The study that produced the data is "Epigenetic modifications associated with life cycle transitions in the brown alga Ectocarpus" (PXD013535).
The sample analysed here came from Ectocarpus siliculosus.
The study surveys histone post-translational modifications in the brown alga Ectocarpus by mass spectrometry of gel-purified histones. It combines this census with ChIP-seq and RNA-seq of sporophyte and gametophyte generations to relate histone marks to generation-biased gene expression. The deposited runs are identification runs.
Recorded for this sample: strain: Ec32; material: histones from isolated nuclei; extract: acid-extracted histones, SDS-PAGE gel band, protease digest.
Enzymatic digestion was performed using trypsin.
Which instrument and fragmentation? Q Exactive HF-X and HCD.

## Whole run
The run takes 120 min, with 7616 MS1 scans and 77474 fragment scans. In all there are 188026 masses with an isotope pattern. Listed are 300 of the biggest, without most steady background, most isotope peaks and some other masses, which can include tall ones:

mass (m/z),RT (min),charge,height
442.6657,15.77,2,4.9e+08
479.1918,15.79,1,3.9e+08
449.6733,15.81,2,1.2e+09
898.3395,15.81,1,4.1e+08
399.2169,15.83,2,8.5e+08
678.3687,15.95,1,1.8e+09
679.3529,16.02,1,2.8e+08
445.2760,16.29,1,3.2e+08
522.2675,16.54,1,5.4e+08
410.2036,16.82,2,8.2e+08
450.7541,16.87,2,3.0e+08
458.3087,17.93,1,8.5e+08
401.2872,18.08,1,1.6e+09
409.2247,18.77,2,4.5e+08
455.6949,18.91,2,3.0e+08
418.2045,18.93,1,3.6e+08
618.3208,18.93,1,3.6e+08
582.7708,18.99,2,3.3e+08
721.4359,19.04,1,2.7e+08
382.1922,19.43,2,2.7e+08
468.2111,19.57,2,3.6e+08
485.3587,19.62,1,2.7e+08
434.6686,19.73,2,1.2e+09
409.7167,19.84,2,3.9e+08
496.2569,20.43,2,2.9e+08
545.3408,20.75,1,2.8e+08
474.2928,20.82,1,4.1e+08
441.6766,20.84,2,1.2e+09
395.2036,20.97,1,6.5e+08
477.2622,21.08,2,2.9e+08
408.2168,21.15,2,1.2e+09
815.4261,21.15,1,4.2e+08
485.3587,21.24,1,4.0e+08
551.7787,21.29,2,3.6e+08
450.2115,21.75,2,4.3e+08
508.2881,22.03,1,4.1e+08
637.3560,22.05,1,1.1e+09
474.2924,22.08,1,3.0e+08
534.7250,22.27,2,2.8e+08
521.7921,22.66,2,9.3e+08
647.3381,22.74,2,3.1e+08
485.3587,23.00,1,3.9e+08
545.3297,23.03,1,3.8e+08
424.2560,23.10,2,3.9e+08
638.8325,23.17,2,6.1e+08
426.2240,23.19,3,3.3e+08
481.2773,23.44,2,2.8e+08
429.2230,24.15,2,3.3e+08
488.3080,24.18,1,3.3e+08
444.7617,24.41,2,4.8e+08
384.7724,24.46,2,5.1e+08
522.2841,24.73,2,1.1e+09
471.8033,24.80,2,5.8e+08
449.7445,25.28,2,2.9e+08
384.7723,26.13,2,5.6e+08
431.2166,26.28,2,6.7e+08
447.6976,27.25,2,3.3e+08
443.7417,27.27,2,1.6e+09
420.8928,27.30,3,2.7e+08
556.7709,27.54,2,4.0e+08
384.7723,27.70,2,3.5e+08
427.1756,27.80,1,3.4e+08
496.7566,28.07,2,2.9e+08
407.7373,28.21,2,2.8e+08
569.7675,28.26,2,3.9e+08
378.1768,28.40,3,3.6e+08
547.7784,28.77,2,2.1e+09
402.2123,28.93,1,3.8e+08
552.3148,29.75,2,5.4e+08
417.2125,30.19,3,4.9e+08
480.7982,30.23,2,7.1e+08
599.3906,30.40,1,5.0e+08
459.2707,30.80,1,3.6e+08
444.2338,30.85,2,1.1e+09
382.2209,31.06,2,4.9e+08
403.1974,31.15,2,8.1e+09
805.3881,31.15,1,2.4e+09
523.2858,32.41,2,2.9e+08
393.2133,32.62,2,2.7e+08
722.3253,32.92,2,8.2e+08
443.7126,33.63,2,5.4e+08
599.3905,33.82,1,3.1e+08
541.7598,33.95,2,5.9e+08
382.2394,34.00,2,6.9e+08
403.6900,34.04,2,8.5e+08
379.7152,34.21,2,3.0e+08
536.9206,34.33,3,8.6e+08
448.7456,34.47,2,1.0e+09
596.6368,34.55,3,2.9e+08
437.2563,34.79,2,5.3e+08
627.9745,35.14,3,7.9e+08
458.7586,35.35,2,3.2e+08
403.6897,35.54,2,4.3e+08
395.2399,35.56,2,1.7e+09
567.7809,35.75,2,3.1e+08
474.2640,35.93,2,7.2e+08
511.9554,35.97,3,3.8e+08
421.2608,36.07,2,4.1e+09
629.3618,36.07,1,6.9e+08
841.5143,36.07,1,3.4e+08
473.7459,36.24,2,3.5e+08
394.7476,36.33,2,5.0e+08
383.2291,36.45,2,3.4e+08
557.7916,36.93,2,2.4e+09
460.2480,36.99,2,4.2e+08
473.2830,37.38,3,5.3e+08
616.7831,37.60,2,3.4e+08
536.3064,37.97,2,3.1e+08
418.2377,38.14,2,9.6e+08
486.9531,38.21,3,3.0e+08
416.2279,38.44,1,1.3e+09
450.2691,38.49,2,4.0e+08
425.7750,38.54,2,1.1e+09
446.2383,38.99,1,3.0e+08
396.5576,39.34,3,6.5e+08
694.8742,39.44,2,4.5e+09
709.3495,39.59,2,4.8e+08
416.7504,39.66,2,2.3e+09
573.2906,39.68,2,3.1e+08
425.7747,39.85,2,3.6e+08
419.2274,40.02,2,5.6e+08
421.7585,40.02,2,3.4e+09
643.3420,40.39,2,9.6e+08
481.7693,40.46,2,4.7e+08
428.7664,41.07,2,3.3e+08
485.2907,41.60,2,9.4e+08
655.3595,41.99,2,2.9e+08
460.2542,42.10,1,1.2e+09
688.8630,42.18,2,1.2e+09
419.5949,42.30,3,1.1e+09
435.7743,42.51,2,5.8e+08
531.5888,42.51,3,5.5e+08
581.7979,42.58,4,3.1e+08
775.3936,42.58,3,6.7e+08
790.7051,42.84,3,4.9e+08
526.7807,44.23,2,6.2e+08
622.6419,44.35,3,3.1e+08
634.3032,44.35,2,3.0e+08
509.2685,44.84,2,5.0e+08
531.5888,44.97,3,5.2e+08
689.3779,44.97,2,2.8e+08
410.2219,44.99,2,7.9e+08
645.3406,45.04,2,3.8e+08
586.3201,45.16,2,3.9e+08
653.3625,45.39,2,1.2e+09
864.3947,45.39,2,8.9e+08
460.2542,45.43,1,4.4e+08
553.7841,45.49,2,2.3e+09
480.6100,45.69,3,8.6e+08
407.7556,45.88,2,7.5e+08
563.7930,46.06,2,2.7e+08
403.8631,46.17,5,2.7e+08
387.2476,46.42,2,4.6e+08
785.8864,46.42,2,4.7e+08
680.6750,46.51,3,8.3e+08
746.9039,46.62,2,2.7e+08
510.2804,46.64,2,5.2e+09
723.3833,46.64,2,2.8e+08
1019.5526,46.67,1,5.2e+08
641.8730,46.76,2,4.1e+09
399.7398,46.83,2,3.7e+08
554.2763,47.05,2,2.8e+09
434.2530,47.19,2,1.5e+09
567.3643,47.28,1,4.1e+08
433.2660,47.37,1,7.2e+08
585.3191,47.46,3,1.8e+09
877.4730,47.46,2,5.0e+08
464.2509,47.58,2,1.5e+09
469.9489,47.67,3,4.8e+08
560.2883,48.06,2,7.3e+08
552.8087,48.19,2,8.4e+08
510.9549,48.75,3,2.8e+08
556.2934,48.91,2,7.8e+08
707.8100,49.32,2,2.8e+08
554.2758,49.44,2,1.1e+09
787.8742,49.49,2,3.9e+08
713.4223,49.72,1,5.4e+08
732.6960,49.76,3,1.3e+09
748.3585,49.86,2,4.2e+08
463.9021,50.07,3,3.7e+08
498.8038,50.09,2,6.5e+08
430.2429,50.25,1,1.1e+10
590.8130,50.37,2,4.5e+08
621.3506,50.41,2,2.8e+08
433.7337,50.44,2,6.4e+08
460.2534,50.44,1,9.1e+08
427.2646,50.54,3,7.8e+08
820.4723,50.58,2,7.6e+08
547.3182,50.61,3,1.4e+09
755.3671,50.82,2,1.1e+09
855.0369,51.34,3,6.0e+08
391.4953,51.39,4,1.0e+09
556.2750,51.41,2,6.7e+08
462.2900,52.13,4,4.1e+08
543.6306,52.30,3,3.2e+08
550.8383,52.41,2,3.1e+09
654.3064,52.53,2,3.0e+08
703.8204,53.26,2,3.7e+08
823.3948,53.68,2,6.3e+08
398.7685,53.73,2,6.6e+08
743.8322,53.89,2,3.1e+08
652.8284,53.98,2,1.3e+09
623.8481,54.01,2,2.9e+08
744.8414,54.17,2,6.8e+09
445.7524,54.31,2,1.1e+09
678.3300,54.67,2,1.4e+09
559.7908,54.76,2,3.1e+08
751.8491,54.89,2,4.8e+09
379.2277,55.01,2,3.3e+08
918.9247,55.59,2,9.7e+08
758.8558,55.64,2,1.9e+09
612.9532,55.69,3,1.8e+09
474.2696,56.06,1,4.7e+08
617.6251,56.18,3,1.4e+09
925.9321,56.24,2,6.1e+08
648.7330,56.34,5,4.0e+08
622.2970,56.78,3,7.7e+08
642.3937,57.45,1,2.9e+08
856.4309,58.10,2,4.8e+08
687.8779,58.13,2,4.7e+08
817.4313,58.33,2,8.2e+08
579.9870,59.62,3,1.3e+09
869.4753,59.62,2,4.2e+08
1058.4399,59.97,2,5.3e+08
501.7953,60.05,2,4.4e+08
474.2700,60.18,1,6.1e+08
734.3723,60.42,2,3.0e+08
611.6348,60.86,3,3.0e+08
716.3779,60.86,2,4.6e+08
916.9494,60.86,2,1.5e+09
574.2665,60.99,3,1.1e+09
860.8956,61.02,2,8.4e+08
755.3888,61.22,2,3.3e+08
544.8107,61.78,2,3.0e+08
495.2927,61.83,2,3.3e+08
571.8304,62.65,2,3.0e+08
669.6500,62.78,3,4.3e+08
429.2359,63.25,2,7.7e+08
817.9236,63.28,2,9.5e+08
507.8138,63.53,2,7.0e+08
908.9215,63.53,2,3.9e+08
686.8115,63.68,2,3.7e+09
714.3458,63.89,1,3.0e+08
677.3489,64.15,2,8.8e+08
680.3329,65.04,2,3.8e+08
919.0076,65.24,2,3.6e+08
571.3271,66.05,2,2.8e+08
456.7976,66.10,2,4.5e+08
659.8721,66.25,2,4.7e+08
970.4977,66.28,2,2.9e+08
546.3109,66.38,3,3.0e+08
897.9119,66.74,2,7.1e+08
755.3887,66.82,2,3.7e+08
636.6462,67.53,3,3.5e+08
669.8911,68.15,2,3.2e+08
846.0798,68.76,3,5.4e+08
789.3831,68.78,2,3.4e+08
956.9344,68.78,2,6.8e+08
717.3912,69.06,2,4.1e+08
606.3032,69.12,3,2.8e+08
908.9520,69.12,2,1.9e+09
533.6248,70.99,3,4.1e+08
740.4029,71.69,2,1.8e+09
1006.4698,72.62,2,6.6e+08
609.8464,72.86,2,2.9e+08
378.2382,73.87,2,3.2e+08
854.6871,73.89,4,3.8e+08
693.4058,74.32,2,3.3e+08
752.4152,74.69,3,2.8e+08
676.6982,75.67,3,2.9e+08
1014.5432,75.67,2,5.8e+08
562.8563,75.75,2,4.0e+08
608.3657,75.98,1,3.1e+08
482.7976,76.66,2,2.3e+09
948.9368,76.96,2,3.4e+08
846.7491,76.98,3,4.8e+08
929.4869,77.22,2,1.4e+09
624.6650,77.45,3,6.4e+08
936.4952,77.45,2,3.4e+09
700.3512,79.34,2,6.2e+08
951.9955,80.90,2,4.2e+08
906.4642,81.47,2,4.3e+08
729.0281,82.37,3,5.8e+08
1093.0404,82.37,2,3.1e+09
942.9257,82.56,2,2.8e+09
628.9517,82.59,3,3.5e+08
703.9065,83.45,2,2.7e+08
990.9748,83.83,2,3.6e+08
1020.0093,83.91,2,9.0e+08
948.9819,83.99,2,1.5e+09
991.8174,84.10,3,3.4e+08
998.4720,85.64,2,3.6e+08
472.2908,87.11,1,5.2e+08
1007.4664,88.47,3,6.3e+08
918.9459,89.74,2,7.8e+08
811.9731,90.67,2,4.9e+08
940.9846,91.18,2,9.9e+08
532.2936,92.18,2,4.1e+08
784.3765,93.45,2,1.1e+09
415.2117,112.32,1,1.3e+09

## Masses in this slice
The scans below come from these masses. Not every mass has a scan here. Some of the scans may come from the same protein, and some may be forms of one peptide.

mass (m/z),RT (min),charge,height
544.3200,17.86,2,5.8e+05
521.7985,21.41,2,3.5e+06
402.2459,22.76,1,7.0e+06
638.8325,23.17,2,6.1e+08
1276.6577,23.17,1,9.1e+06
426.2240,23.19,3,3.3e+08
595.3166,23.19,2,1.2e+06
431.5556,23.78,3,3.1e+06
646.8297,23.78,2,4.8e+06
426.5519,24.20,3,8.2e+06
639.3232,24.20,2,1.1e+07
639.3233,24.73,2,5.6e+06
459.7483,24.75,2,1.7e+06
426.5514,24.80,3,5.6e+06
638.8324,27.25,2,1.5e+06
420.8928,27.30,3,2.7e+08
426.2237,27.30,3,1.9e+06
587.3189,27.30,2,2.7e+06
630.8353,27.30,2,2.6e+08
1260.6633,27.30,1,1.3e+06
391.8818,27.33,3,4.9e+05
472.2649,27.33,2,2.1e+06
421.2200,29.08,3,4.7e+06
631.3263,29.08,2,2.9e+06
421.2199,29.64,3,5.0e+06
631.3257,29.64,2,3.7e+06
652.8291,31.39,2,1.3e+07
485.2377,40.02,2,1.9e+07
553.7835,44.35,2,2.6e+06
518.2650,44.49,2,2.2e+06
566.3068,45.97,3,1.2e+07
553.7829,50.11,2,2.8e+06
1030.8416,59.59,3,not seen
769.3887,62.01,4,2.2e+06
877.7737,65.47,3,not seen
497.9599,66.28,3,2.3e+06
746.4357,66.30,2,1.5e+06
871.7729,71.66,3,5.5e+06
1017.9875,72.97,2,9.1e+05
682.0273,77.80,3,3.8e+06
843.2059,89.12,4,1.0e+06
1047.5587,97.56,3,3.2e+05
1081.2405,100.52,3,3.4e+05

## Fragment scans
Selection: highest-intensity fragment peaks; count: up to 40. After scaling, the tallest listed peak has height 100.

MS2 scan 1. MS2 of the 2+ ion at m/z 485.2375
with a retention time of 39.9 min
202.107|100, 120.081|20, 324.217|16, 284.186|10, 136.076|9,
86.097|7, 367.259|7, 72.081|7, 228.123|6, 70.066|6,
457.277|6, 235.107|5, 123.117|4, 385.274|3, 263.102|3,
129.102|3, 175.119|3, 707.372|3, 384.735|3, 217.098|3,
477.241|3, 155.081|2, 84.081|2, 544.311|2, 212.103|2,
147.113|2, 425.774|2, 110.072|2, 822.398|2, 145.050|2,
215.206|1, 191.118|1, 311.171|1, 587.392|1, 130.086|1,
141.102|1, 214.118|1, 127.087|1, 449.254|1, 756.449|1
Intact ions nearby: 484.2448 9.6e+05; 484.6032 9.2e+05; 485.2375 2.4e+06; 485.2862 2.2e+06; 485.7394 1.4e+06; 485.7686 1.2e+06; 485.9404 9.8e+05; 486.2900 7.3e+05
Explained peaks:
147.113: y1
457.277: y4
544.311: y5
707.372: y6
822.398: y7
263.102: b2
129.102: y1-H2O
130.086: y1-NH3
235.107: a2
311.171: int PNV
70.066: immonium P
72.081: immonium V
84.081: immonium K-NH3
120.081: immonium F
136.076: immonium Y
Interpretation: FDYSPNVK
Certainty: firm, 99%

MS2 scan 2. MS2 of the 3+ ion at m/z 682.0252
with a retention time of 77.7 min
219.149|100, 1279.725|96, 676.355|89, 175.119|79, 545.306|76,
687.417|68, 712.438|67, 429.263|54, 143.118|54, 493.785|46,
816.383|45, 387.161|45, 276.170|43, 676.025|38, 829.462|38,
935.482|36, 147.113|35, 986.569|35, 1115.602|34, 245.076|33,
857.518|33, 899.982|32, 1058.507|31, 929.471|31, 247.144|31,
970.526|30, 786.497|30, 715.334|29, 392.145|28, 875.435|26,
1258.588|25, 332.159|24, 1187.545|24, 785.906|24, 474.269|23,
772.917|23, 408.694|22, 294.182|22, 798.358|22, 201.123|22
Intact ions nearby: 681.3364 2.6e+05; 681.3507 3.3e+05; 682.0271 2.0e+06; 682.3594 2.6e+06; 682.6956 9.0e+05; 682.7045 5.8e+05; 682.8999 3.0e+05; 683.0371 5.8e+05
Explained peaks:
175.119: y1
474.269: y4
545.306: y5
687.417: y6
857.518: y8
429.263: y8(2+)
986.569: y9
493.785: y9(2+)
1115.602: y10
772.917: y14(2+)
829.462: y15(2+)
387.161: b3
715.334: b6
816.383: b7
408.694: b7(2+)
929.471: b8
1058.507: b9
1187.545: b10
1258.588: b11
785.906: b14(2+)
935.482: b17(2+)
676.025: precursor-H2O(3+)
676.355: precursor-NH3(3+)
201.123: int IS
Interpretation: RDDISQTLEEAVK(+14.02)AAVER
Certainty: good, 90%

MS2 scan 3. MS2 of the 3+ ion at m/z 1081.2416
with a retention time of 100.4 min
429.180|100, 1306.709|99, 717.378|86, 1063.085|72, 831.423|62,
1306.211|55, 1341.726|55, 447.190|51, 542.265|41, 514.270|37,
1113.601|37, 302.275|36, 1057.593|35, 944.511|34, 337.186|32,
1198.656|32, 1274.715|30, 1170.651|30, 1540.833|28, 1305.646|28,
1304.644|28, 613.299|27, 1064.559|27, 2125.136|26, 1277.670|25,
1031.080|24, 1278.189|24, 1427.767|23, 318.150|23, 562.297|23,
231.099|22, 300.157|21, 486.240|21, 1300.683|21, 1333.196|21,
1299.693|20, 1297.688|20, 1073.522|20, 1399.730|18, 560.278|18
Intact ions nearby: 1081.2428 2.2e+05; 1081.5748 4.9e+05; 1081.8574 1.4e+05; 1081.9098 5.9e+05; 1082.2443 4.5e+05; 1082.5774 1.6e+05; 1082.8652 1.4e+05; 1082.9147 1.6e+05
Explained peaks:
717.378: y6
831.423: y7
944.511: y8
1057.593: y9
1170.651: y10
1299.693: y11
1427.767: y12
1540.833: y13
2125.136: y18
1063.085: y18(2+)
1113.601: y19(2+)
1198.656: y21(2+)
1277.670: y23(2+)
1306.211: y24(2+)
1341.726: y25(2+)
300.157: b3
447.190: b4
560.278: b5
1031.080: y18-CH4SO(2+)
1297.688: y24-NH3(2+)
1333.196: y25-NH3(2+)
429.180: b4-H2O
542.265: b5-H2O
613.299: b6-H2O
318.150: int IGM(+15.99)
486.240: int PM(+15.99)LQ
1306.709: y24(2+) M+1
Interpretation: EIGM(+15.99)IAGGTGITPM(+15.99)LQVLQELLLNPEDKTK
Certainty: firm, 99%

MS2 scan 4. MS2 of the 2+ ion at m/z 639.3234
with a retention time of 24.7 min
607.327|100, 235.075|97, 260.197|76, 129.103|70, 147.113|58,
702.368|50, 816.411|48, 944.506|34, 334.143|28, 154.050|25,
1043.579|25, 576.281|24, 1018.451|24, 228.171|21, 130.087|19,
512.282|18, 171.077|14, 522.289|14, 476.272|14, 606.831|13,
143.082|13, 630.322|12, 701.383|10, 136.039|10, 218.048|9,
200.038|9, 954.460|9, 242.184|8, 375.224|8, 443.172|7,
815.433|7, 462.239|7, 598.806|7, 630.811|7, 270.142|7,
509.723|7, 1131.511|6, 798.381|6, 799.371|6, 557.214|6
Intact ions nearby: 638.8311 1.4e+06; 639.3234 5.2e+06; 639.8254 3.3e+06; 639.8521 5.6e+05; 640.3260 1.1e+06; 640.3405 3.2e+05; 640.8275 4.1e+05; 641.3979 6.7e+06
Explained peaks:
147.113: y1
260.197: y2
375.224: y3
476.272: y4
702.368: y6
816.411: y7
944.506: y8
1043.579: y9
522.289: y9(2+)
235.075: b2
334.143: b3
462.239: b4
576.281: b5
1018.451: b9
129.103: y1-H2O
130.087: y1-NH3
242.184: y2-H2O
171.077: b2-CH4SO
512.282: b5-CH4SO
954.460: b9-CH4SO
607.327: precursor-CH4SO(2+)
630.322: precursor-H2O(2+)
630.811: precursor-NH3(2+)
228.171: int VK
Interpretation: SM(+15.99)VKNPETN(+0.98)LK
Certainty: firm, 99%

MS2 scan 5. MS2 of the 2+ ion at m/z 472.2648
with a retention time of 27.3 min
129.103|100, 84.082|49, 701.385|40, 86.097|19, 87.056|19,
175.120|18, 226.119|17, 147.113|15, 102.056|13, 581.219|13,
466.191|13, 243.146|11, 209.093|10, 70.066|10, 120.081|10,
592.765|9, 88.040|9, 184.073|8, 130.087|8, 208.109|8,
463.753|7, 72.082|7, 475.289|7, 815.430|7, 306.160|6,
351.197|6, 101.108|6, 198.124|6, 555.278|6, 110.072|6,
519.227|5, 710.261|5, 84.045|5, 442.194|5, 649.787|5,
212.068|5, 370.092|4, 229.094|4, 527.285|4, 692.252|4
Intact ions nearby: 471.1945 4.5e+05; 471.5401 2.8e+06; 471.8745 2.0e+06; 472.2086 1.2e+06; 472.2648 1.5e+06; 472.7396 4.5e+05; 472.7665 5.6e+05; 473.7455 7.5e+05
Explained peaks:
147.113: y1
475.289: y4
701.385: y6
351.197: y6(2+)
815.430: y7
243.146: b2
129.103: y1-H2O
130.087: y1-NH3
226.119: b2-NH3
101.108: a1
463.753: precursor-NH3(2+)
442.194: int NPET
555.278: int PETNL
70.066: immonium P
84.045: immonium E-H2O
84.082: immonium K-NH3
86.097: immonium L/I
87.056: immonium N
102.056: immonium E
Interpretation: KNPETNLK
Certainty: firm, 98%

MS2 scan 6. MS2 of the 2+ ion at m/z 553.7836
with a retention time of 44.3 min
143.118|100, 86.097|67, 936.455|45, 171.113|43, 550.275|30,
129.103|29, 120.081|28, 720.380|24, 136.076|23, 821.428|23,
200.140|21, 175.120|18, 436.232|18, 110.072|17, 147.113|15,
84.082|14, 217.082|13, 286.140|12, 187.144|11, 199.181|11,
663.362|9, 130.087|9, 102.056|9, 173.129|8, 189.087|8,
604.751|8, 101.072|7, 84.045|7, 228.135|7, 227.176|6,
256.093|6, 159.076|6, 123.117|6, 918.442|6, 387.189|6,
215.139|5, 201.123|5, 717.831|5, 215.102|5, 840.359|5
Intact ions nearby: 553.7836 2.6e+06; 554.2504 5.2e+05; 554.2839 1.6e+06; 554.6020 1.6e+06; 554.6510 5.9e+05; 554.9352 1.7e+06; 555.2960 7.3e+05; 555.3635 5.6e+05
Explained peaks:
175.120: y1
436.232: y4
550.275: y5
663.362: y6
720.380: y7
821.428: y8
936.455: y9
171.113: b2
286.140: b3
387.189: b4
918.442: y9-H2O
143.118: a2
159.076: int TG
189.087: int DT-CO
200.140: int IN-CO
215.102: int VD
217.082: int DT
228.135: int IN
86.097: immonium L/I
120.081: immonium F
Interpretation: AVDTGINGFGR
Certainty: firm, 99%

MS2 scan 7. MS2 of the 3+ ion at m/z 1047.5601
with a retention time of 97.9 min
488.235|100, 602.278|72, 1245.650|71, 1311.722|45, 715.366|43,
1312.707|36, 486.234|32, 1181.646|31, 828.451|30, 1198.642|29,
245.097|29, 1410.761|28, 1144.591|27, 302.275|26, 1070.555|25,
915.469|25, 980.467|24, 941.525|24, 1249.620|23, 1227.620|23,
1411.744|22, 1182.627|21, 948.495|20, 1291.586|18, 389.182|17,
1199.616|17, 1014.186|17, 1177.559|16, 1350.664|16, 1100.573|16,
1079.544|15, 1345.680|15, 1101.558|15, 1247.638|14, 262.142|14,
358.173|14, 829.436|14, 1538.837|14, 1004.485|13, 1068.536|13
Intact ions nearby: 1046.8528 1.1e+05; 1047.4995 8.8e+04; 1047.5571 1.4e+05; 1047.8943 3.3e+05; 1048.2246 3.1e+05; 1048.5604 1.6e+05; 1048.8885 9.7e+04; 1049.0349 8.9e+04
Explained peaks:
262.142: y2
488.235: y4
602.278: y5
715.366: y6
828.451: y7
941.525: y8
1070.555: y9
1198.642: y10
1311.722: y11
1410.761: y12
1538.837: y13
948.495: y16(2+)
1144.591: b12
1245.650: b13
915.469: b18(2+)
1100.573: b21(2+)
1182.627: y22-H2O(2+)
1181.646: b13-CH4SO
1227.620: b13-H2O
245.097: int PM(+15.99)
389.182: int M(+15.99)LQ
Interpretation: KEIGM(+15.99)IAGGTGITPM(+15.99)LQVLQELLLNPEDK
Certainty: good, 90%

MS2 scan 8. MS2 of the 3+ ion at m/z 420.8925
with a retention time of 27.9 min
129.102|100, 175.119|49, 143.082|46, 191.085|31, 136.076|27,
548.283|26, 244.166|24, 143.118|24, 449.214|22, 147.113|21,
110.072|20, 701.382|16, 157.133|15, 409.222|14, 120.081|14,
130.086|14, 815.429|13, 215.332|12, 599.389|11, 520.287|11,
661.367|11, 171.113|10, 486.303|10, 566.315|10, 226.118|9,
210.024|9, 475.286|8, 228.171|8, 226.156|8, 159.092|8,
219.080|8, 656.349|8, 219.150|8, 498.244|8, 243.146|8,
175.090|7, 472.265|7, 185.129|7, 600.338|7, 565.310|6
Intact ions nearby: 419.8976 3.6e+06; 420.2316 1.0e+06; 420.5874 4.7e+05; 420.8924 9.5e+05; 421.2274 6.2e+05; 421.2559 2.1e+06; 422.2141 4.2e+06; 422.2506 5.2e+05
Relative to scan 5, this peptide measures about 317.14 Da heavier. The two peak together, so the shorter may have broken off the longer in the ion source. Shared peaks include scan 5's y1, y4, y6 and y7.
Explained peaks:
147.113: y1
475.286: y4
701.382: y6
815.429: y7
472.265: y8(2+)
219.080: b2
129.102: y1-H2O
130.086: y1-NH3
191.085: a2
Interpretation: SMVKNPETNLK
Certainty: firm, 99%

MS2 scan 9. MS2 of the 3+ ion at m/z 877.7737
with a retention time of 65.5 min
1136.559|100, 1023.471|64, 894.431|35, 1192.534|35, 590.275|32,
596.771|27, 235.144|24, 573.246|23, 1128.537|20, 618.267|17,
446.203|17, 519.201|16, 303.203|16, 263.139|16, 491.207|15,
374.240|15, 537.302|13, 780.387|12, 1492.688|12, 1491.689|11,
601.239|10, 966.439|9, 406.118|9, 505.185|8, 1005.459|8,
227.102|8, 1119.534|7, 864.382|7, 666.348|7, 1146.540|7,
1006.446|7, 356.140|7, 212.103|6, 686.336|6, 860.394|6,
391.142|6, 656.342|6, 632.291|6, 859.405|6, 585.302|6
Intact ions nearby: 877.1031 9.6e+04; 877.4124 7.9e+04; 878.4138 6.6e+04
Explained peaks:
585.302: y4
656.342: y5
966.439: y7
1192.534: y9
596.771: y9(2+)
632.291: y10(2+)
1492.688: y13
860.394: y15(2+)
212.103: b2
1128.537: y9-CH4SO
1136.559: y20-NH3(2+)
780.387: b7-NH3
Interpretation: NPETNLKLINTGAAPEYM(+15.99)AYQFK picked at isotope +2
Certainty: good, 90%

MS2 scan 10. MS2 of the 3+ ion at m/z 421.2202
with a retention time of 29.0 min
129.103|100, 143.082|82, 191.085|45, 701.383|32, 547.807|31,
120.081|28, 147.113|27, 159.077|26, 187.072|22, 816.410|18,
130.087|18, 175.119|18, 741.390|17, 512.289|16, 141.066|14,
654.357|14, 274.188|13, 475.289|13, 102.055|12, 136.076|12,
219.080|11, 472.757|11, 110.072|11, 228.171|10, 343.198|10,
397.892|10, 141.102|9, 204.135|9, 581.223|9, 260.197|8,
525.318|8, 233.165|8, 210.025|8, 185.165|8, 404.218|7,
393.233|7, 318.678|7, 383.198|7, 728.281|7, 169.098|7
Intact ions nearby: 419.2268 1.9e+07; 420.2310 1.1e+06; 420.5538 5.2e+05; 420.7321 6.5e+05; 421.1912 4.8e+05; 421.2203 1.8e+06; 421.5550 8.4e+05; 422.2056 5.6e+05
Relative to scan 8, this peptide measures about 0.98 Da heavier. Recurring here: scan 8's b2, y1, y4 and y6. Moved by the same mass, divided by the ion's charge: scan 8's y7 to 816.410, y8(2+) to 472.757.
Explained peaks:
147.113: y1
260.197: y2
475.289: y4
701.383: y6
816.410: y7
472.757: y8(2+)
219.080: b2
129.103: y1-H2O
130.087: y1-NH3
191.085: a2
343.198: int VKN(+0.98)
102.055: immonium E
Interpretation: SMVKN(+0.98)PETNLK
Certainty: firm, 99%

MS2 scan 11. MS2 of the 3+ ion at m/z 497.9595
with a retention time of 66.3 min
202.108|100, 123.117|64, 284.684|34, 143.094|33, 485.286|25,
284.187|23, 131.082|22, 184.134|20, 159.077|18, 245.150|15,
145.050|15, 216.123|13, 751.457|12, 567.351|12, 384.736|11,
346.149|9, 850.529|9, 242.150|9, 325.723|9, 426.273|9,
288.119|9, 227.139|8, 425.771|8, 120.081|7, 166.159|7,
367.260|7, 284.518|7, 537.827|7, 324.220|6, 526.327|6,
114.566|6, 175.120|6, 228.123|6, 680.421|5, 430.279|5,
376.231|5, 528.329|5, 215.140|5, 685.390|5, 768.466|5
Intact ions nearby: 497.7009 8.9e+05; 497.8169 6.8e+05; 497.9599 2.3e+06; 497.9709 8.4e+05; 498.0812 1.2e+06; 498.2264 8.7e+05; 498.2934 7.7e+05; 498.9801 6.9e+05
Explained peaks:
175.120: y1
430.279: y4
680.421: y6
751.457: y7
376.231: y7(2+)
850.529: y8
425.771: y8(2+)
159.077: b2
288.119: b3
537.827: y10-NH3(2+)
131.082: a2
Interpretation: SAELQLVALHLAAR
Certainty: firm, 99%

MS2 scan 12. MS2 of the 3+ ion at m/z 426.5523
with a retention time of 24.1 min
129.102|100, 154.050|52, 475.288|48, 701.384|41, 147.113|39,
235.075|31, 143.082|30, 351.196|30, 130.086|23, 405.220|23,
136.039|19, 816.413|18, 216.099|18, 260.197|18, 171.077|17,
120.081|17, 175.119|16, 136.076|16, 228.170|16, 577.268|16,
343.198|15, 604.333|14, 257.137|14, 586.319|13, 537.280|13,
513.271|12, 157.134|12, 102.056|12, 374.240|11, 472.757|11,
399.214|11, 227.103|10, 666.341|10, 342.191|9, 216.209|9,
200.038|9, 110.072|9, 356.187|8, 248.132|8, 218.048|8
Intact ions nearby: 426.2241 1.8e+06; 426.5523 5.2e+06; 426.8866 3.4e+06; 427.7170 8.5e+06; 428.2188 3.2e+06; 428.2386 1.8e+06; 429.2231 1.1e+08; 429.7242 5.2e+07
Same neutral mass as scan 4, in a different charge state. A modification may sit on another residue here, which would move the fragments between the two sites. Shared peaks include scan 4's b2, y1, y2 and y7.
Explained peaks:
147.113: y1
260.197: y2
374.240: y3
475.288: y4
604.333: y5
701.384: y6
351.196: y6(2+)
816.413: y7
472.757: y8(2+)
235.075: b2
577.268: b5
129.102: y1-H2O
130.086: y1-NH3
586.319: y5-H2O
342.191: y6-H2O(2+)
171.077: b2-CH4SO
513.271: b5-CH4SO
405.220: precursor-CH4SO(3+)
343.198: int VKN(+0.98)
102.056: immonium E
Interpretation: SM(+15.99)VKN(+0.98)PETNLK
Certainty: firm, 99%

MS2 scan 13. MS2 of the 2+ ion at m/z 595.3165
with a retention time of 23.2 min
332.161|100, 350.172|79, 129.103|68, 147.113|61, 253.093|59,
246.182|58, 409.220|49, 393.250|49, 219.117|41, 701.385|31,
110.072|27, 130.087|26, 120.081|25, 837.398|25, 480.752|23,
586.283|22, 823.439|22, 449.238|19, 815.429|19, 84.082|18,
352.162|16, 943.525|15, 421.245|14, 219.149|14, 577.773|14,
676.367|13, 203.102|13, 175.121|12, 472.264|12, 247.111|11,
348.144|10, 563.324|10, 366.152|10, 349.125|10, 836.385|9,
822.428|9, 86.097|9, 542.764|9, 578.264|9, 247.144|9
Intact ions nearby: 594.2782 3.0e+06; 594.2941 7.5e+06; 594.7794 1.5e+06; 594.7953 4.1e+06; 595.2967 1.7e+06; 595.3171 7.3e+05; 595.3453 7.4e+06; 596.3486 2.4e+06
Against scan 8, this peptide measures about 71.04 Da lighter. Shared peaks include scan 8's y1, y6, y7 and y8(2+).
Explained peaks:
147.113: y1
701.385: y6
815.429: y7
943.525: y8
472.264: y8(2+)
247.111: b2
129.103: y1-H2O
130.087: y1-NH3
219.117: a2
84.082: immonium K-NH3
86.097: immonium L/I
Interpretation: M(+15.99)VKNPETNLK
Certainty: good, 85%
Could also be: another sequence or form (speculative, 15%)

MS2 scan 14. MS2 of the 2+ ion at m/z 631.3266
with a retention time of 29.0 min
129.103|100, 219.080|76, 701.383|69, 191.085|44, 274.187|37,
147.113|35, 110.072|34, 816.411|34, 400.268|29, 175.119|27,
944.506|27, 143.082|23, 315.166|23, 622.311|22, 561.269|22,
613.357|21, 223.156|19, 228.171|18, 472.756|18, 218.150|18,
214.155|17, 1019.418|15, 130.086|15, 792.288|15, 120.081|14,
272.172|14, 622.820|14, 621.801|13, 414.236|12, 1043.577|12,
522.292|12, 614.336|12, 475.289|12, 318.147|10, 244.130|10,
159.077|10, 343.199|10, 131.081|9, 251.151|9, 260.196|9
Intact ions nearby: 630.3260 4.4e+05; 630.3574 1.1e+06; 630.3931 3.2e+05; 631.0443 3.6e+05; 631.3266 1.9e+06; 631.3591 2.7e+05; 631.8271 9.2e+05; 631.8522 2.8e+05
Same neutral mass as scan 10, at another charge and at about the same time. Recurring here: that scan's b2, y1, y2, y4, y6, y7 and y8(2+).
Explained peaks:
147.113: y1
260.196: y2
475.289: y4
701.383: y6
816.411: y7
944.506: y8
472.756: y8(2+)
1043.577: y9
522.292: y9(2+)
219.080: b2
318.147: b3
561.269: b5
129.103: y1-H2O
130.086: y1-NH3
191.085: a2
622.820: precursor-NH3(2+)
228.171: int VK
244.130: int KN(+0.98)
343.199: int VKN(+0.98)
Interpretation: SMVKN(+0.98)PETNLK
Certainty: firm, 99%

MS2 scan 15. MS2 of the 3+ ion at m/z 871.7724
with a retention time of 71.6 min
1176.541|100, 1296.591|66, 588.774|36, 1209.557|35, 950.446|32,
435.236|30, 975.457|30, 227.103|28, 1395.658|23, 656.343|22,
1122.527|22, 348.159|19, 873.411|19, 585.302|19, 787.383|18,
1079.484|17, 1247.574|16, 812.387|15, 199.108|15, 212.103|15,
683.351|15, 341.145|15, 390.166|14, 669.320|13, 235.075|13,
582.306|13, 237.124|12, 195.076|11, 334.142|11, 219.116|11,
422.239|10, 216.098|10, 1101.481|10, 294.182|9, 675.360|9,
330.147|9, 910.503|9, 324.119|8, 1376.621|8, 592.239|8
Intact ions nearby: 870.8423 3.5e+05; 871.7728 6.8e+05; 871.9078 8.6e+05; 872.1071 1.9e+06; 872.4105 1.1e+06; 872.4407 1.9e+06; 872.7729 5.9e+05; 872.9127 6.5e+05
Explained peaks:
294.182: y2
422.239: y3
585.302: y4
656.343: y5
787.383: y6
950.446: y7
1079.484: y8
1176.541: y9
588.774: y9(2+)
1247.574: y10
212.103: b2
341.145: b3
669.320: b6
910.503: b8
195.076: b2-NH3
324.119: b3-NH3
675.360: b13-NH3(2+)
199.108: int PE-CO
216.098: int TN
227.103: int PE
390.166: int PEY
Interpretation: NPETNLKLINTGAAPEYMAYQFK
Certainty: firm, 99%
Probably co-isolated: ISM(+15.99)VSSFYETFPYR (2+, m/z 871.91): b3 348.159, y3 435.236, y4 582.306, y5 683.351, y7 975.457, y8 1122.527, y9 1209.557, y10 1296.591, y11 1395.658

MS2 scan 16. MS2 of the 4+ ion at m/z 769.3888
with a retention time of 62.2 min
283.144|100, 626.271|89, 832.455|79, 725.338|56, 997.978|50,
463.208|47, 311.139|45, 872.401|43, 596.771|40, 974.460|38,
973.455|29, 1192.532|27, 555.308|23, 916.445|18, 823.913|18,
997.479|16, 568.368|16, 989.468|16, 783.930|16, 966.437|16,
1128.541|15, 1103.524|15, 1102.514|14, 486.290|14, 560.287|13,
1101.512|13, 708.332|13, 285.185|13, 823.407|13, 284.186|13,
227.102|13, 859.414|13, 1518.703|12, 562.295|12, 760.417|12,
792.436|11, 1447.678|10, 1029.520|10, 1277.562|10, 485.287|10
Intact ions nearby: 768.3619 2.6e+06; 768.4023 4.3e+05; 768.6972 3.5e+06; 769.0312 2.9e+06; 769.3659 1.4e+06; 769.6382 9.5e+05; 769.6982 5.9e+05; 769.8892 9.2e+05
Explained peaks:
966.437: y7
1192.532: y9
596.771: y9(2+)
560.287: b5
1128.541: y9-CH4SO
Interpretation: SMVKNPETNLKLINTGAAPEYM(+15.99)AYQFK
Certainty: tentative, 60%
Could also be: another sequence or form (tentative, 40%)

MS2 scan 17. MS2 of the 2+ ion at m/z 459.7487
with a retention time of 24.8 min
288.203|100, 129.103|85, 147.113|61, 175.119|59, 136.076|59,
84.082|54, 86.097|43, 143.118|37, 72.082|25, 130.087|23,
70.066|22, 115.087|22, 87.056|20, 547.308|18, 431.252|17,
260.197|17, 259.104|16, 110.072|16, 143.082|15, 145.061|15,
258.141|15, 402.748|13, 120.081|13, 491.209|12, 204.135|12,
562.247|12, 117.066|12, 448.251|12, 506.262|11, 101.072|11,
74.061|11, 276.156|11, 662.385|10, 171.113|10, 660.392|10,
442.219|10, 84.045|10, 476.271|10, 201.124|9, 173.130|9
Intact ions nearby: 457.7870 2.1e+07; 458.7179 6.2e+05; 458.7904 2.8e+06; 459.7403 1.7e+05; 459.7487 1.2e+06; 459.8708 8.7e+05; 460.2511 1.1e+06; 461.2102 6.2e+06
Explained peaks:
147.113: y1
276.156: y2
476.271: y4
547.308: y5
660.392: y6
145.061: b2
259.104: b3
129.103: y1-H2O
130.087: y1-NH3
117.066: a2
72.082: immonium V
74.061: immonium T
84.045: immonium E-H2O
84.082: immonium K-NH3
86.097: immonium L/I
87.056: immonium N
Interpretation: SGNLATVEK
Certainty: firm, 99%

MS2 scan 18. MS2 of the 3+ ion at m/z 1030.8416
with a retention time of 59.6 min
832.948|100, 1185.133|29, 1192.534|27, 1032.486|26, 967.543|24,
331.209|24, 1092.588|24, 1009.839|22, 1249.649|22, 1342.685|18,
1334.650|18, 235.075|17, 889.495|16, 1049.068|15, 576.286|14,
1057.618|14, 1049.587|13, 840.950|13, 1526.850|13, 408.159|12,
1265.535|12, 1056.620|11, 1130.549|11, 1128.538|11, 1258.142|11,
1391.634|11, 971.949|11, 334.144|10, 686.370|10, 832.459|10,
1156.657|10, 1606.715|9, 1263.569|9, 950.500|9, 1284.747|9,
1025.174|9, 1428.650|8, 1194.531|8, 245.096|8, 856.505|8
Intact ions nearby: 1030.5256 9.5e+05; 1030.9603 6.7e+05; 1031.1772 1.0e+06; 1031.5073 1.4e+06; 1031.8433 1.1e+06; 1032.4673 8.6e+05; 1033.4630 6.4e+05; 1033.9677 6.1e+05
Against scan 4, this peptide measures about 1812.87 Da heavier. Shared peaks include that scan's b2, b3 and b5.
Explained peaks:
1192.534: y9
1263.569: y10
1391.634: y12
1606.715: y14
1258.142: y22(2+)
235.075: b2
334.144: b3
576.286: b5
1130.549: b10
686.370: b12(2+)
1128.538: y9-CH4SO
1025.174: precursor-NH3(3+)
Interpretation: SM(+15.99)VKNPETNLKLINTGAAPEYM(+15.99)AYQFK
Certainty: good, 90%

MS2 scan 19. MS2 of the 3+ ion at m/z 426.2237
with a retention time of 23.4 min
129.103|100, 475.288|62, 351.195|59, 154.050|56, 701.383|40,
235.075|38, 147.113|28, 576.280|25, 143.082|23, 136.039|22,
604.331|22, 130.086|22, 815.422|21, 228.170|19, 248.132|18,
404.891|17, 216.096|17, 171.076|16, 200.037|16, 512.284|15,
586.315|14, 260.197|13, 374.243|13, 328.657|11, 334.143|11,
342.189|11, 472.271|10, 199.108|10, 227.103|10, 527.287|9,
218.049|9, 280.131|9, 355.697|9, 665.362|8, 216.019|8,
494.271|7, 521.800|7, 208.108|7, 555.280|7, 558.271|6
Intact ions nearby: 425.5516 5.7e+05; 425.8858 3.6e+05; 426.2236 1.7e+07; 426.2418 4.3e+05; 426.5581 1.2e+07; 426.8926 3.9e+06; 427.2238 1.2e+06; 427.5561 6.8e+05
Compared with scan 4, the neutral mass is about 0.98 Da lighter. Shared peaks include that scan's b2, b3, b5, y1 and y2. Moved by the same mass, divided by the ion's charge: scan 4's y3 to 374.243, y4 to 475.288, y6 to 701.383, y7 to 815.422, y9(2+) to 521.800.
Explained peaks:
147.113: y1
260.197: y2
374.243: y3
475.288: y4
604.331: y5
701.383: y6
351.195: y6(2+)
815.422: y7
521.800: y9(2+)
235.075: b2
334.143: b3
576.280: b5
129.103: y1-H2O
130.086: y1-NH3
586.315: y5-H2O
342.189: y6-H2O(2+)
171.076: b2-CH4SO
512.284: b5-CH4SO
558.271: b5-H2O
280.131: b5-NH3(2+)
328.657: b6-NH3(2+)
404.891: precursor-CH4SO(3+)
199.108: int PE-CO
216.096: int TN
227.103: int PE
228.170: int VK
555.280: int PETNL
Interpretation: SM(+15.99)VKNPETNLK
Certainty: firm, 99%

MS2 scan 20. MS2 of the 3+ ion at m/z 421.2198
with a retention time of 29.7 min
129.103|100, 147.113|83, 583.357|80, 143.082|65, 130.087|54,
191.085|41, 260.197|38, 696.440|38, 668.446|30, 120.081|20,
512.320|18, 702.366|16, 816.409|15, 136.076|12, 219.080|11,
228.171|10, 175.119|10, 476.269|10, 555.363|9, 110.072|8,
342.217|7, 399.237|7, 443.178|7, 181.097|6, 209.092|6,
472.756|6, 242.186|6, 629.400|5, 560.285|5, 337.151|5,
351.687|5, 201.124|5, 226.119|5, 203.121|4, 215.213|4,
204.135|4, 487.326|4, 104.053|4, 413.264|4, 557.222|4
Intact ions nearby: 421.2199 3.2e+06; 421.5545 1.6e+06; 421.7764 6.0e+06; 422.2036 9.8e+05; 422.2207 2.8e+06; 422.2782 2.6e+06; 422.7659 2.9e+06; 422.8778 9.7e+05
The same neutral mass as scan 14, at another charge. A modification may sit on another residue here, which would move the fragments between the two sites. Shared peaks include that scan's b2, y1, y2, y7 and y8(2+).
Explained peaks:
147.113: y1
260.197: y2
476.269: y4
702.366: y6
351.687: y6(2+)
816.409: y7
472.756: y8(2+)
219.080: b2
560.285: b5
129.103: y1-H2O
130.087: y1-NH3
242.186: y2-H2O
191.085: a2
443.178: int PETN(+0.98)
104.053: immonium M
Interpretation: SMVKNPETN(+0.98)LK
Certainty: firm, 98%

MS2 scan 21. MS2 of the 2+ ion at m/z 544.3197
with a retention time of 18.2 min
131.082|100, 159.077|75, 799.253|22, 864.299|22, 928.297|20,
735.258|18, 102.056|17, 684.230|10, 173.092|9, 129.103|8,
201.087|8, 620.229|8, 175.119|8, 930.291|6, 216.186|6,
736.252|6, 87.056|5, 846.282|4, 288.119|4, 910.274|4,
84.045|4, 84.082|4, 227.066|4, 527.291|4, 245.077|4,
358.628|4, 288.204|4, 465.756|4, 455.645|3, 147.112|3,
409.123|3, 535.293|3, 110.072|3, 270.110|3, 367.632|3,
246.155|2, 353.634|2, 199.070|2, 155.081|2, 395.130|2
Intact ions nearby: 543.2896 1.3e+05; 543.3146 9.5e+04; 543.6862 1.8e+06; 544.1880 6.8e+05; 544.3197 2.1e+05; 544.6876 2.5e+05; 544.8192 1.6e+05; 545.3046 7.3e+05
Explained peaks: -
Interpretation: no reliable match

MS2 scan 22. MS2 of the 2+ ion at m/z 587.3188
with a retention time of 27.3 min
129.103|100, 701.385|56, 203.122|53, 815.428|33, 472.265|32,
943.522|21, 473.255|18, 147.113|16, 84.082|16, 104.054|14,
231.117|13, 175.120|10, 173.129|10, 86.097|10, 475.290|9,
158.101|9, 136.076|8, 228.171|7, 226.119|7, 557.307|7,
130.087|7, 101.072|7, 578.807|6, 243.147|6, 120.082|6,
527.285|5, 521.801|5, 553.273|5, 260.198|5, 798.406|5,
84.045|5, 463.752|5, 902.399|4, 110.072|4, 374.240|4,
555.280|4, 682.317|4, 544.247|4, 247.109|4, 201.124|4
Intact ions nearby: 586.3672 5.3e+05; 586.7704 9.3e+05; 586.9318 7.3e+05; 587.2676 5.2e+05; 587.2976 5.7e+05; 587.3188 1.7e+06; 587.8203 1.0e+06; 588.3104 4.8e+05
Relative to scan 13, the neutral mass is about 16.00 Da lighter. Recurring here: scan 13's y1, y6, y7, y8 and y8(2+). Shifted by that mass: scan 13's b2 to 231.117.
Explained peaks:
147.113: y1
260.198: y2
374.240: y3
475.290: y4
701.385: y6
815.428: y7
943.522: y8
472.265: y8(2+)
521.801: y9(2+)
231.117: b2
473.255: b4
129.103: y1-H2O
130.087: y1-NH3
798.406: y7-NH3
463.752: y8-NH3(2+)
203.122: a2
578.807: precursor-NH3(2+)
228.171: int VK
243.147: int KN
555.280: int PETNL
84.045: immonium E-H2O
84.082: immonium K-NH3
86.097: immonium L/I
104.054: immonium M
Interpretation: MVKNPETNLK
Certainty: firm, 99%

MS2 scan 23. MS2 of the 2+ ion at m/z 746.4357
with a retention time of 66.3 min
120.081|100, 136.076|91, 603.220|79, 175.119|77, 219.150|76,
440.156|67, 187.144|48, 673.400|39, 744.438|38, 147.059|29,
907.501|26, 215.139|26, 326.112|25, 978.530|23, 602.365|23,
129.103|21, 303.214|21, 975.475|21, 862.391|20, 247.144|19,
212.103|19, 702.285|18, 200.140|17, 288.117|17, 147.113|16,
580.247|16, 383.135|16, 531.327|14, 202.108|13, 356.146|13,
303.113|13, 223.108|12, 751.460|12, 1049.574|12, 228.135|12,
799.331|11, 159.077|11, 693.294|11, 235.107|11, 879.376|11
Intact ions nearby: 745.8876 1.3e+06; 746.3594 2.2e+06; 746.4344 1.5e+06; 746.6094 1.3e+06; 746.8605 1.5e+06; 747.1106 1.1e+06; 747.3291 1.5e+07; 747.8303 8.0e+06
Same neutral mass as scan 11, in a different charge state and at about the same time. Shared peaks include that scan's b2, b3, y1 and y7.
Explained peaks:
175.119: y1
751.460: y7
159.077: b2
288.117: b3
Interpretation: SAELQLVALHLAAR
Certainty: good, 90%
Probably co-isolated: VFPNM(+15.99)DVM(+15.99)RPADPEETAAAYAAALDRK (4+, m/z 746.11): y1 147.113, b2 247.144, y2 303.214, y4 531.327, y5 602.365, y6 673.400, y7 744.438, y8 907.501, y10 1049.574

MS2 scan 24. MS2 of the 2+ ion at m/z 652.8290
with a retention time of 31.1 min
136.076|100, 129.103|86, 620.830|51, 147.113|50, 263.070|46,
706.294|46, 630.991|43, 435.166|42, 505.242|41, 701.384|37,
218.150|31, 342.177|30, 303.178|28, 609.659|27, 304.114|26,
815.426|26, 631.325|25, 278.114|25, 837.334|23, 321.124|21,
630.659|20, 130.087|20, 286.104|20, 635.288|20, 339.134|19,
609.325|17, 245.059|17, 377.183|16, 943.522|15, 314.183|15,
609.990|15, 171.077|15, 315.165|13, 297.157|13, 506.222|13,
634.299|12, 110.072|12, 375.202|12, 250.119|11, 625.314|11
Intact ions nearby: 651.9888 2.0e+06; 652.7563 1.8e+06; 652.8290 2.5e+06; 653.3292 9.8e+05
Relative to scan 19, this peptide measures about 27.99 Da heavier. Recurring here: that scan's y1, y6 and y7. Shifted by that mass: scan 19's b2 to 263.070.
Explained peaks:
147.113: y1
701.384: y6
815.426: y7
943.522: y8
263.070: b2
129.103: y1-H2O
130.087: y1-NH3
245.059: b2-H2O
620.830: precursor-CH4SO(2+)
Interpretation: (+27.99)-SM(+15.99)VKNPETNLK
Certainty: fair, 80%
Could also be: S(+27.99)M(+15.99)VKNPETNLK (speculative, 10%)
These differ only in where the modification sits.

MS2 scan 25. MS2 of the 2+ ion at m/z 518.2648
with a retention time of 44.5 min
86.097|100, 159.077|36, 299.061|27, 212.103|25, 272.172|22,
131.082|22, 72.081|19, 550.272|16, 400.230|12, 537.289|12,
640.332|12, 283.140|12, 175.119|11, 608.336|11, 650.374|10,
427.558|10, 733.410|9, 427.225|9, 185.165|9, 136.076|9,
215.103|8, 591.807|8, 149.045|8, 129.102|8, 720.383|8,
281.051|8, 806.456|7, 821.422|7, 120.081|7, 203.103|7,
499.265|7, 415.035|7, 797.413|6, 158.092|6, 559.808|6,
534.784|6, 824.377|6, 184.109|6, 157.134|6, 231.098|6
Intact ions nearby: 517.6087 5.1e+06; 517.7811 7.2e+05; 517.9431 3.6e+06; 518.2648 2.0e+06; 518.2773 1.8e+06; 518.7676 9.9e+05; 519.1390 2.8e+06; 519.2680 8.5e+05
Against scan 6, this peptide measures about 71.04 Da lighter. The peaks in common include scan 6's y1, y5, y7 and y8. Shifted by that mass: that scan's b3 to 215.103 (b2 here).
Explained peaks:
175.119: y1
550.272: y5
720.383: y7
821.422: y8
215.103: b2
158.092: y1-NH3
72.081: immonium V
86.097: immonium L/I
120.081: immonium F
Interpretation: VDTGINGFGR
Certainty: fair, 70%
Could also be: another sequence or form (speculative, 30%)

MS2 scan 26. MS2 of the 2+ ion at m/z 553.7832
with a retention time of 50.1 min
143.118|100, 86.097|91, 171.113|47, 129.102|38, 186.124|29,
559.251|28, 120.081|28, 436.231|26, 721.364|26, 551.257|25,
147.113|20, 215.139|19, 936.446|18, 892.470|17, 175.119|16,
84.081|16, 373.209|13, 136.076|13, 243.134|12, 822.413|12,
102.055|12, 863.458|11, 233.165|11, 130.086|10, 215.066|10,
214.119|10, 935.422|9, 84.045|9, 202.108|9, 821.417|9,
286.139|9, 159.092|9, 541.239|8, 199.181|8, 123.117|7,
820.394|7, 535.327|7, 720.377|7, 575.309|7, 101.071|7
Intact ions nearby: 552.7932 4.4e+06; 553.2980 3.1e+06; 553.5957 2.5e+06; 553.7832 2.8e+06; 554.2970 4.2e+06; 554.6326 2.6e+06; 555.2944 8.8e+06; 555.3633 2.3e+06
The same precursor as scan 6, but 6 min later. Shared peaks include scan 6's b2, b3, y1, y4, y7, y8 and y9.
Explained peaks:
175.119: y1
436.231: y4
720.377: y7
821.417: y8
936.446: y9
171.113: b2
286.139: b3
143.118: a2
86.097: immonium L/I
120.081: immonium F
Interpretation: AVDTGINGFGR
Certainty: firm, 99%

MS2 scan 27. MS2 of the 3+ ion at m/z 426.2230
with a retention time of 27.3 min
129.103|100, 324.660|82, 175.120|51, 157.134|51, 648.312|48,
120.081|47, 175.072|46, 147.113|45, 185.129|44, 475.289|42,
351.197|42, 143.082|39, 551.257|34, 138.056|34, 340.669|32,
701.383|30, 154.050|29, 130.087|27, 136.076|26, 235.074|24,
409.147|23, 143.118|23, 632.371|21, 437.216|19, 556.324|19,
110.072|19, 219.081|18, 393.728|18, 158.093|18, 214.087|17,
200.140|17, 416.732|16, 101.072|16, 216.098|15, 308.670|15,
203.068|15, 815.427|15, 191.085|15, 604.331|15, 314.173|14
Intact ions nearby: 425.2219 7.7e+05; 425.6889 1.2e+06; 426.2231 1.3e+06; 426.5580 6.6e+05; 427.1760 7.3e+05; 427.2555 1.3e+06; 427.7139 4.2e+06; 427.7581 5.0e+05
Same precursor as scan 19, but 4 min later. Shared peaks include scan 19's b2, y1, y4, y5, y6, y6(2+) and y7.
Explained peaks:
147.113: y1
475.289: y4
604.331: y5
701.383: y6
351.197: y6(2+)
815.427: y7
235.074: b2
129.103: y1-H2O
130.087: y1-NH3
Interpretation: SM(+15.99)VKNPETNLK
Certainty: firm, 99%

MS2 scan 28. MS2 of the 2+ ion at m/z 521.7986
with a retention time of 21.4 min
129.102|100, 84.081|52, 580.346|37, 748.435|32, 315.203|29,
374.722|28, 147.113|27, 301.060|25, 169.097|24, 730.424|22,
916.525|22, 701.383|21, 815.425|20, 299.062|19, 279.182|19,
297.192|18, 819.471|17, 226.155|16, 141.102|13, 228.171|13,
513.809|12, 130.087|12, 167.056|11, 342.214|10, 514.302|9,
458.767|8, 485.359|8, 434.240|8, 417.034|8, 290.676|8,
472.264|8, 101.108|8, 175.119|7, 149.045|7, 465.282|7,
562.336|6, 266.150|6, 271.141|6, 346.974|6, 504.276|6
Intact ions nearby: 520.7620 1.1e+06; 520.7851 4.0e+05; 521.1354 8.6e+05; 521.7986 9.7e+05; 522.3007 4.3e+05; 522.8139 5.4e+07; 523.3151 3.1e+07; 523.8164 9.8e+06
Compared with scan 5, this peptide measures about 99.07 Da heavier. Recurring here: scan 5's y1, y6 and y7. Shifted by that mass: scan 5's b2 to 342.214 (b3 here).
Explained peaks:
147.113: y1
701.383: y6
815.425: y7
472.264: y8(2+)
228.171: b2
342.214: b3
129.102: y1-H2O
130.087: y1-NH3
84.081: immonium K-NH3
101.108: immonium K
Interpretation: VKNPETNLK
Certainty: firm, 99%

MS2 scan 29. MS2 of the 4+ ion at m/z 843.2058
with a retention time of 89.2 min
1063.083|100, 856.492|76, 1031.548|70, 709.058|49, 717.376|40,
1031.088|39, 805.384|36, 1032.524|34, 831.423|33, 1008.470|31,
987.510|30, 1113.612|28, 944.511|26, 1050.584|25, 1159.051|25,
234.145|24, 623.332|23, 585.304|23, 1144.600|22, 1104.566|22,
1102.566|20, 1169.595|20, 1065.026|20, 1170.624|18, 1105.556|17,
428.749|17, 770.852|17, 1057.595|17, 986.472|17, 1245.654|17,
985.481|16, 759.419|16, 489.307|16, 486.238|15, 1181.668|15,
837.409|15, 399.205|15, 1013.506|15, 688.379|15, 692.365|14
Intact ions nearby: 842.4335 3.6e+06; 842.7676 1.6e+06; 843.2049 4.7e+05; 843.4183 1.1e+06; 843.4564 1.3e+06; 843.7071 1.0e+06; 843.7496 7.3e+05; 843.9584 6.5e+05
Compared with scan 3, this peptide measures about 128.09 Da heavier. The peaks in common include that scan's y6, y7, y8, y9, y18(2+) and y19(2+). Shifted by that mass: that scan's b5 to 688.379 (b6 here).
Explained peaks:
717.376: y6
831.423: y7
944.511: y8
1057.595: y9
1063.083: y18(2+)
709.058: y18(3+)
1113.612: y19(2+)
688.379: b6
759.419: b7
1144.600: b12
1245.654: b13
623.332: b13(2+)
1031.088: y18-CH4SO(2+)
1013.506: b11-H2O
486.238: int PM(+15.99)LQ
Interpretation: KEIGM(+15.99)IAGGTGITPM(+15.99)LQVLQELLLNPEDKTK
Certainty: good, 90%

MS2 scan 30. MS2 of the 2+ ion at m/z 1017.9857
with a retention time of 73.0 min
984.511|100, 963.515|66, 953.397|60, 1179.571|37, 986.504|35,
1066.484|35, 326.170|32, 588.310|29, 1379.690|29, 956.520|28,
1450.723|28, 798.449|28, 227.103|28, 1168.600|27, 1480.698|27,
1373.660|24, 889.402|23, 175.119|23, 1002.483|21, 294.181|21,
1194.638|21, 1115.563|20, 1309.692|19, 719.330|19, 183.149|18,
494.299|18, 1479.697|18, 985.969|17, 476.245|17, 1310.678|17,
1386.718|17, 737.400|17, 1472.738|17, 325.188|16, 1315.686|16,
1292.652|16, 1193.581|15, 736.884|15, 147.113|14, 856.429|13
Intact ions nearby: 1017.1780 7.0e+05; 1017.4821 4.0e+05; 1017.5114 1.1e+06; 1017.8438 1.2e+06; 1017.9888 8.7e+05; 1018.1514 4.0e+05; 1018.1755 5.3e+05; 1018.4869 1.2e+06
Explained peaks:
175.119: y1
476.245: y4
719.330: y7
953.397: y9
1066.484: y10
1179.571: y11
1292.652: y12
1379.690: y13
1450.723: y14
1373.660: b14
889.402: y9-CH4SO
1002.483: y10-CH4SO
1115.563: y11-CH4SO
1315.686: y13-CH4SO
1386.718: y14-CH4SO
326.170: int PEV
Interpretation: GDSPEVASLLISM(+15.99)GADTEAR
Certainty: firm, 99%
Probably co-isolated: RILTANEGEPLNYVSAENDPEGSVSIFK (3+, m/z 1017.18): y1 147.113, y2 294.181, y4 494.299, b7 798.449, y9 963.515, b9 984.511, y14 1479.697

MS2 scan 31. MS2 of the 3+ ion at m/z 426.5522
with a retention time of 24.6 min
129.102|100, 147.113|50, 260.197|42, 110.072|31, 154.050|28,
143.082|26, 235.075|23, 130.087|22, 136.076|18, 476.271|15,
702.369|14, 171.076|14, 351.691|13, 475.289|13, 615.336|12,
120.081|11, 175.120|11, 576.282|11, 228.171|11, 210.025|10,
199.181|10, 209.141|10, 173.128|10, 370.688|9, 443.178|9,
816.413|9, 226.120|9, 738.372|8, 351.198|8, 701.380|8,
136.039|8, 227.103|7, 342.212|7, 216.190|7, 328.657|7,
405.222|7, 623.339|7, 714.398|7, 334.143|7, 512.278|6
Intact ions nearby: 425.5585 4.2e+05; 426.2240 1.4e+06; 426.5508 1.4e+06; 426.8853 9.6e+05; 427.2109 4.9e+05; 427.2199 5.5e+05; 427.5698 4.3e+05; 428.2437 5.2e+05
Same precursor as scan 12. A modification may sit on another residue here, which would move the fragments between the two sites. The peaks in common include scan 12's b2, y1, y2 and y7.
Explained peaks:
147.113: y1
260.197: y2
476.271: y4
702.369: y6
351.691: y6(2+)
816.413: y7
235.075: b2
334.143: b3
576.282: b5
129.102: y1-H2O
130.087: y1-NH3
171.076: b2-CH4SO
328.657: b6-NH3(2+)
405.222: precursor-CH4SO(3+)
342.212: int VKN
443.178: int PETN(+0.98)
Interpretation: SM(+15.99)VKNPETN(+0.98)LK
Certainty: good, 95%

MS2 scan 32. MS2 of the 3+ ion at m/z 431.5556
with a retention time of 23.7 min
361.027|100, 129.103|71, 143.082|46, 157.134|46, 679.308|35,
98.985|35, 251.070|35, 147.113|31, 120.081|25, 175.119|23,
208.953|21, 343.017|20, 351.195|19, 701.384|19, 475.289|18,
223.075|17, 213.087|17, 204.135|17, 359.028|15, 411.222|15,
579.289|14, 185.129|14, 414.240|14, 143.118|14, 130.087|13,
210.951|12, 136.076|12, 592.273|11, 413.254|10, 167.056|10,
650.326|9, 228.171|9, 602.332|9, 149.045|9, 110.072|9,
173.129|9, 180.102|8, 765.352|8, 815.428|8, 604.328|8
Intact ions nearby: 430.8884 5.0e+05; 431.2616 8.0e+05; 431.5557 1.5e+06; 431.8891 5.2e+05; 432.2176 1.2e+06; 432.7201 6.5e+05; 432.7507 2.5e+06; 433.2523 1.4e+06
Compared with scan 8, the neutral mass is about 31.99 Da heavier. The peaks in common include that scan's y1, y4, y6 and y7. Moved by the same mass: that scan's b2 to 251.070.
Explained peaks:
147.113: y1
475.289: y4
604.328: y5
701.384: y6
351.195: y6(2+)
815.428: y7
251.070: b2
592.273: b5
129.103: y1-H2O
130.087: y1-NH3
223.075: a2
Interpretation: SM(+31.99)VKNPETNLK
Certainty: good, 85%
Could also be: another sequence or form (speculative, 15%)

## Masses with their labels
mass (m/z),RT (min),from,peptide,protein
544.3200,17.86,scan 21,not assigned,-
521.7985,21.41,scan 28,VKNPETNLK,GAP
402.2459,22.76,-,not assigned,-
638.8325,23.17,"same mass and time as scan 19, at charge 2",SM(+15.99)VKNPETNLK,GAP
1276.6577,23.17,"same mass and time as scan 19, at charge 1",SM(+15.99)VKNPETNLK,GAP
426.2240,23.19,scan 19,SM(+15.99)VKNPETNLK,GAP
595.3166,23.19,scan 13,M(+15.99)VKNPETNLK,GAP
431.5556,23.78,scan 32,SM(+31.99)VKNPETNLK,GAP
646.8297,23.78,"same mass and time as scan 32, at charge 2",SM(+31.99)VKNPETNLK,GAP
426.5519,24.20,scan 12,SM(+15.99)VKN(+0.98)PETNLK,GAP
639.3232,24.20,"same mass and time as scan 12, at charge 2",SM(+15.99)VKN(+0.98)PETNLK,GAP
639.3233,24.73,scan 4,SM(+15.99)VKNPETN(+0.98)LK,GAP
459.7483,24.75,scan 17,SGNLATVEK,Ankyrin repeat domain protein (D7FHX1)
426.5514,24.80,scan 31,SM(+15.99)VKNPETN(+0.98)LK,GAP
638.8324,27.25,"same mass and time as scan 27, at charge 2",SM(+15.99)VKNPETNLK,GAP
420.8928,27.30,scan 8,SMVKNPETNLK,GAP
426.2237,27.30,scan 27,SM(+15.99)VKNPETNLK,GAP
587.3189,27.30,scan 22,MVKNPETNLK,GAP
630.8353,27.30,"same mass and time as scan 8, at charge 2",SMVKNPETNLK,GAP
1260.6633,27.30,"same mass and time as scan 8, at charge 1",SMVKNPETNLK,GAP
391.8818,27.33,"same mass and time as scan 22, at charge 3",MVKNPETNLK,GAP
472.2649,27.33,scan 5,KNPETNLK,GAP
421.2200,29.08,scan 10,SMVKN(+0.98)PETNLK,GAP
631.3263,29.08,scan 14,SMVKN(+0.98)PETNLK,GAP
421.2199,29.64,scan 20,SMVKNPETN(+0.98)LK,GAP
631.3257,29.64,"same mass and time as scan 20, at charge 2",SMVKNPETN(+0.98)LK,GAP
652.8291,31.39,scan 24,(+27.99)-SM(+15.99)VKNPETNLK (site uncertain),GAP
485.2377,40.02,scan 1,FDYSPNVK,Oxidoreductase FAD/NAD(P)-binding domain-containing protein (D8LCT8)
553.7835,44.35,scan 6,AVDTGINGFGR,GAP
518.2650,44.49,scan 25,VDTGINGFGR (uncertain),"GAP, if the peptide is right"
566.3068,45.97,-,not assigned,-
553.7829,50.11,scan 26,AVDTGINGFGR,GAP
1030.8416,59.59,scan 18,SM(+15.99)VKNPETNLKLINTGAAPEYM(+15.99)AYQFK,GAP
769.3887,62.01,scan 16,SMVKNPETNLKLINTGAAPEYM(+15.99)AYQFK (uncertain),"GAP, if the peptide is right"
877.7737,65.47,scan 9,NPETNLKLINTGAAPEYM(+15.99)AYQFK picked at isotope +2,GAP
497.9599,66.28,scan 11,SAELQLVALHLAAR,Ankyrin repeat domain protein (D7FHX1)
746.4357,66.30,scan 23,SAELQLVALHLAAR,Ankyrin repeat domain protein (D7FHX1)
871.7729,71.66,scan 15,NPETNLKLINTGAAPEYMAYQFK,GAP
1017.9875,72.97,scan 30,GDSPEVASLLISM(+15.99)GADTEAR,Ankyrin repeat domain protein (D7FHX1)
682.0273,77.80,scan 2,RDDISQTLEEAVK(+14.02)AAVER,Ankyrin repeat domain protein (D7FHX1)
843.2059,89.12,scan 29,KEIGM(+15.99)IAGGTGITPM(+15.99)LQVLQELLLNPEDKTK,Oxidoreductase FAD/NAD(P)-binding domain-containing protein (D8LCT8)
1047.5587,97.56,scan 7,KEIGM(+15.99)IAGGTGITPM(+15.99)LQVLQELLLNPEDK,Oxidoreductase FAD/NAD(P)-binding domain-containing protein (D8LCT8)
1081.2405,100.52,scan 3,EIGM(+15.99)IAGGTGITPM(+15.99)LQVLQELLLNPEDKTK,Oxidoreductase FAD/NAD(P)-binding domain-containing protein (D8LCT8)

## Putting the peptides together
- Scans 1, 3, 7 and 29: 4 peptides of Oxidoreductase FAD/NAD(P)-binding domain-containing protein (Esi_0111_0012, D8LCT8). These scans cover residues 23-61 of its 115 residues.
- Scans 2, 11, 17, 23 and 30: 4 peptides of Ankyrin repeat domain protein (Esi_0115_0019, D7FHX1). These scans cover residues 46-65, 134-156 and 213-230 of its 240 residues.
- Scans 4, 5, 6, 8, 9, 10, 12, 13, 14, 15, 18, 19, 20, 22, 24, 26, 27, 28, 31 and 32: 7 peptides of Glyceraldehyde-3-phosphate dehydrogenase (GAP, D7FSU9). These scans cover residues 45-55 and 63-89 of its 385 residues. Scans 16 and 25 may belong here too.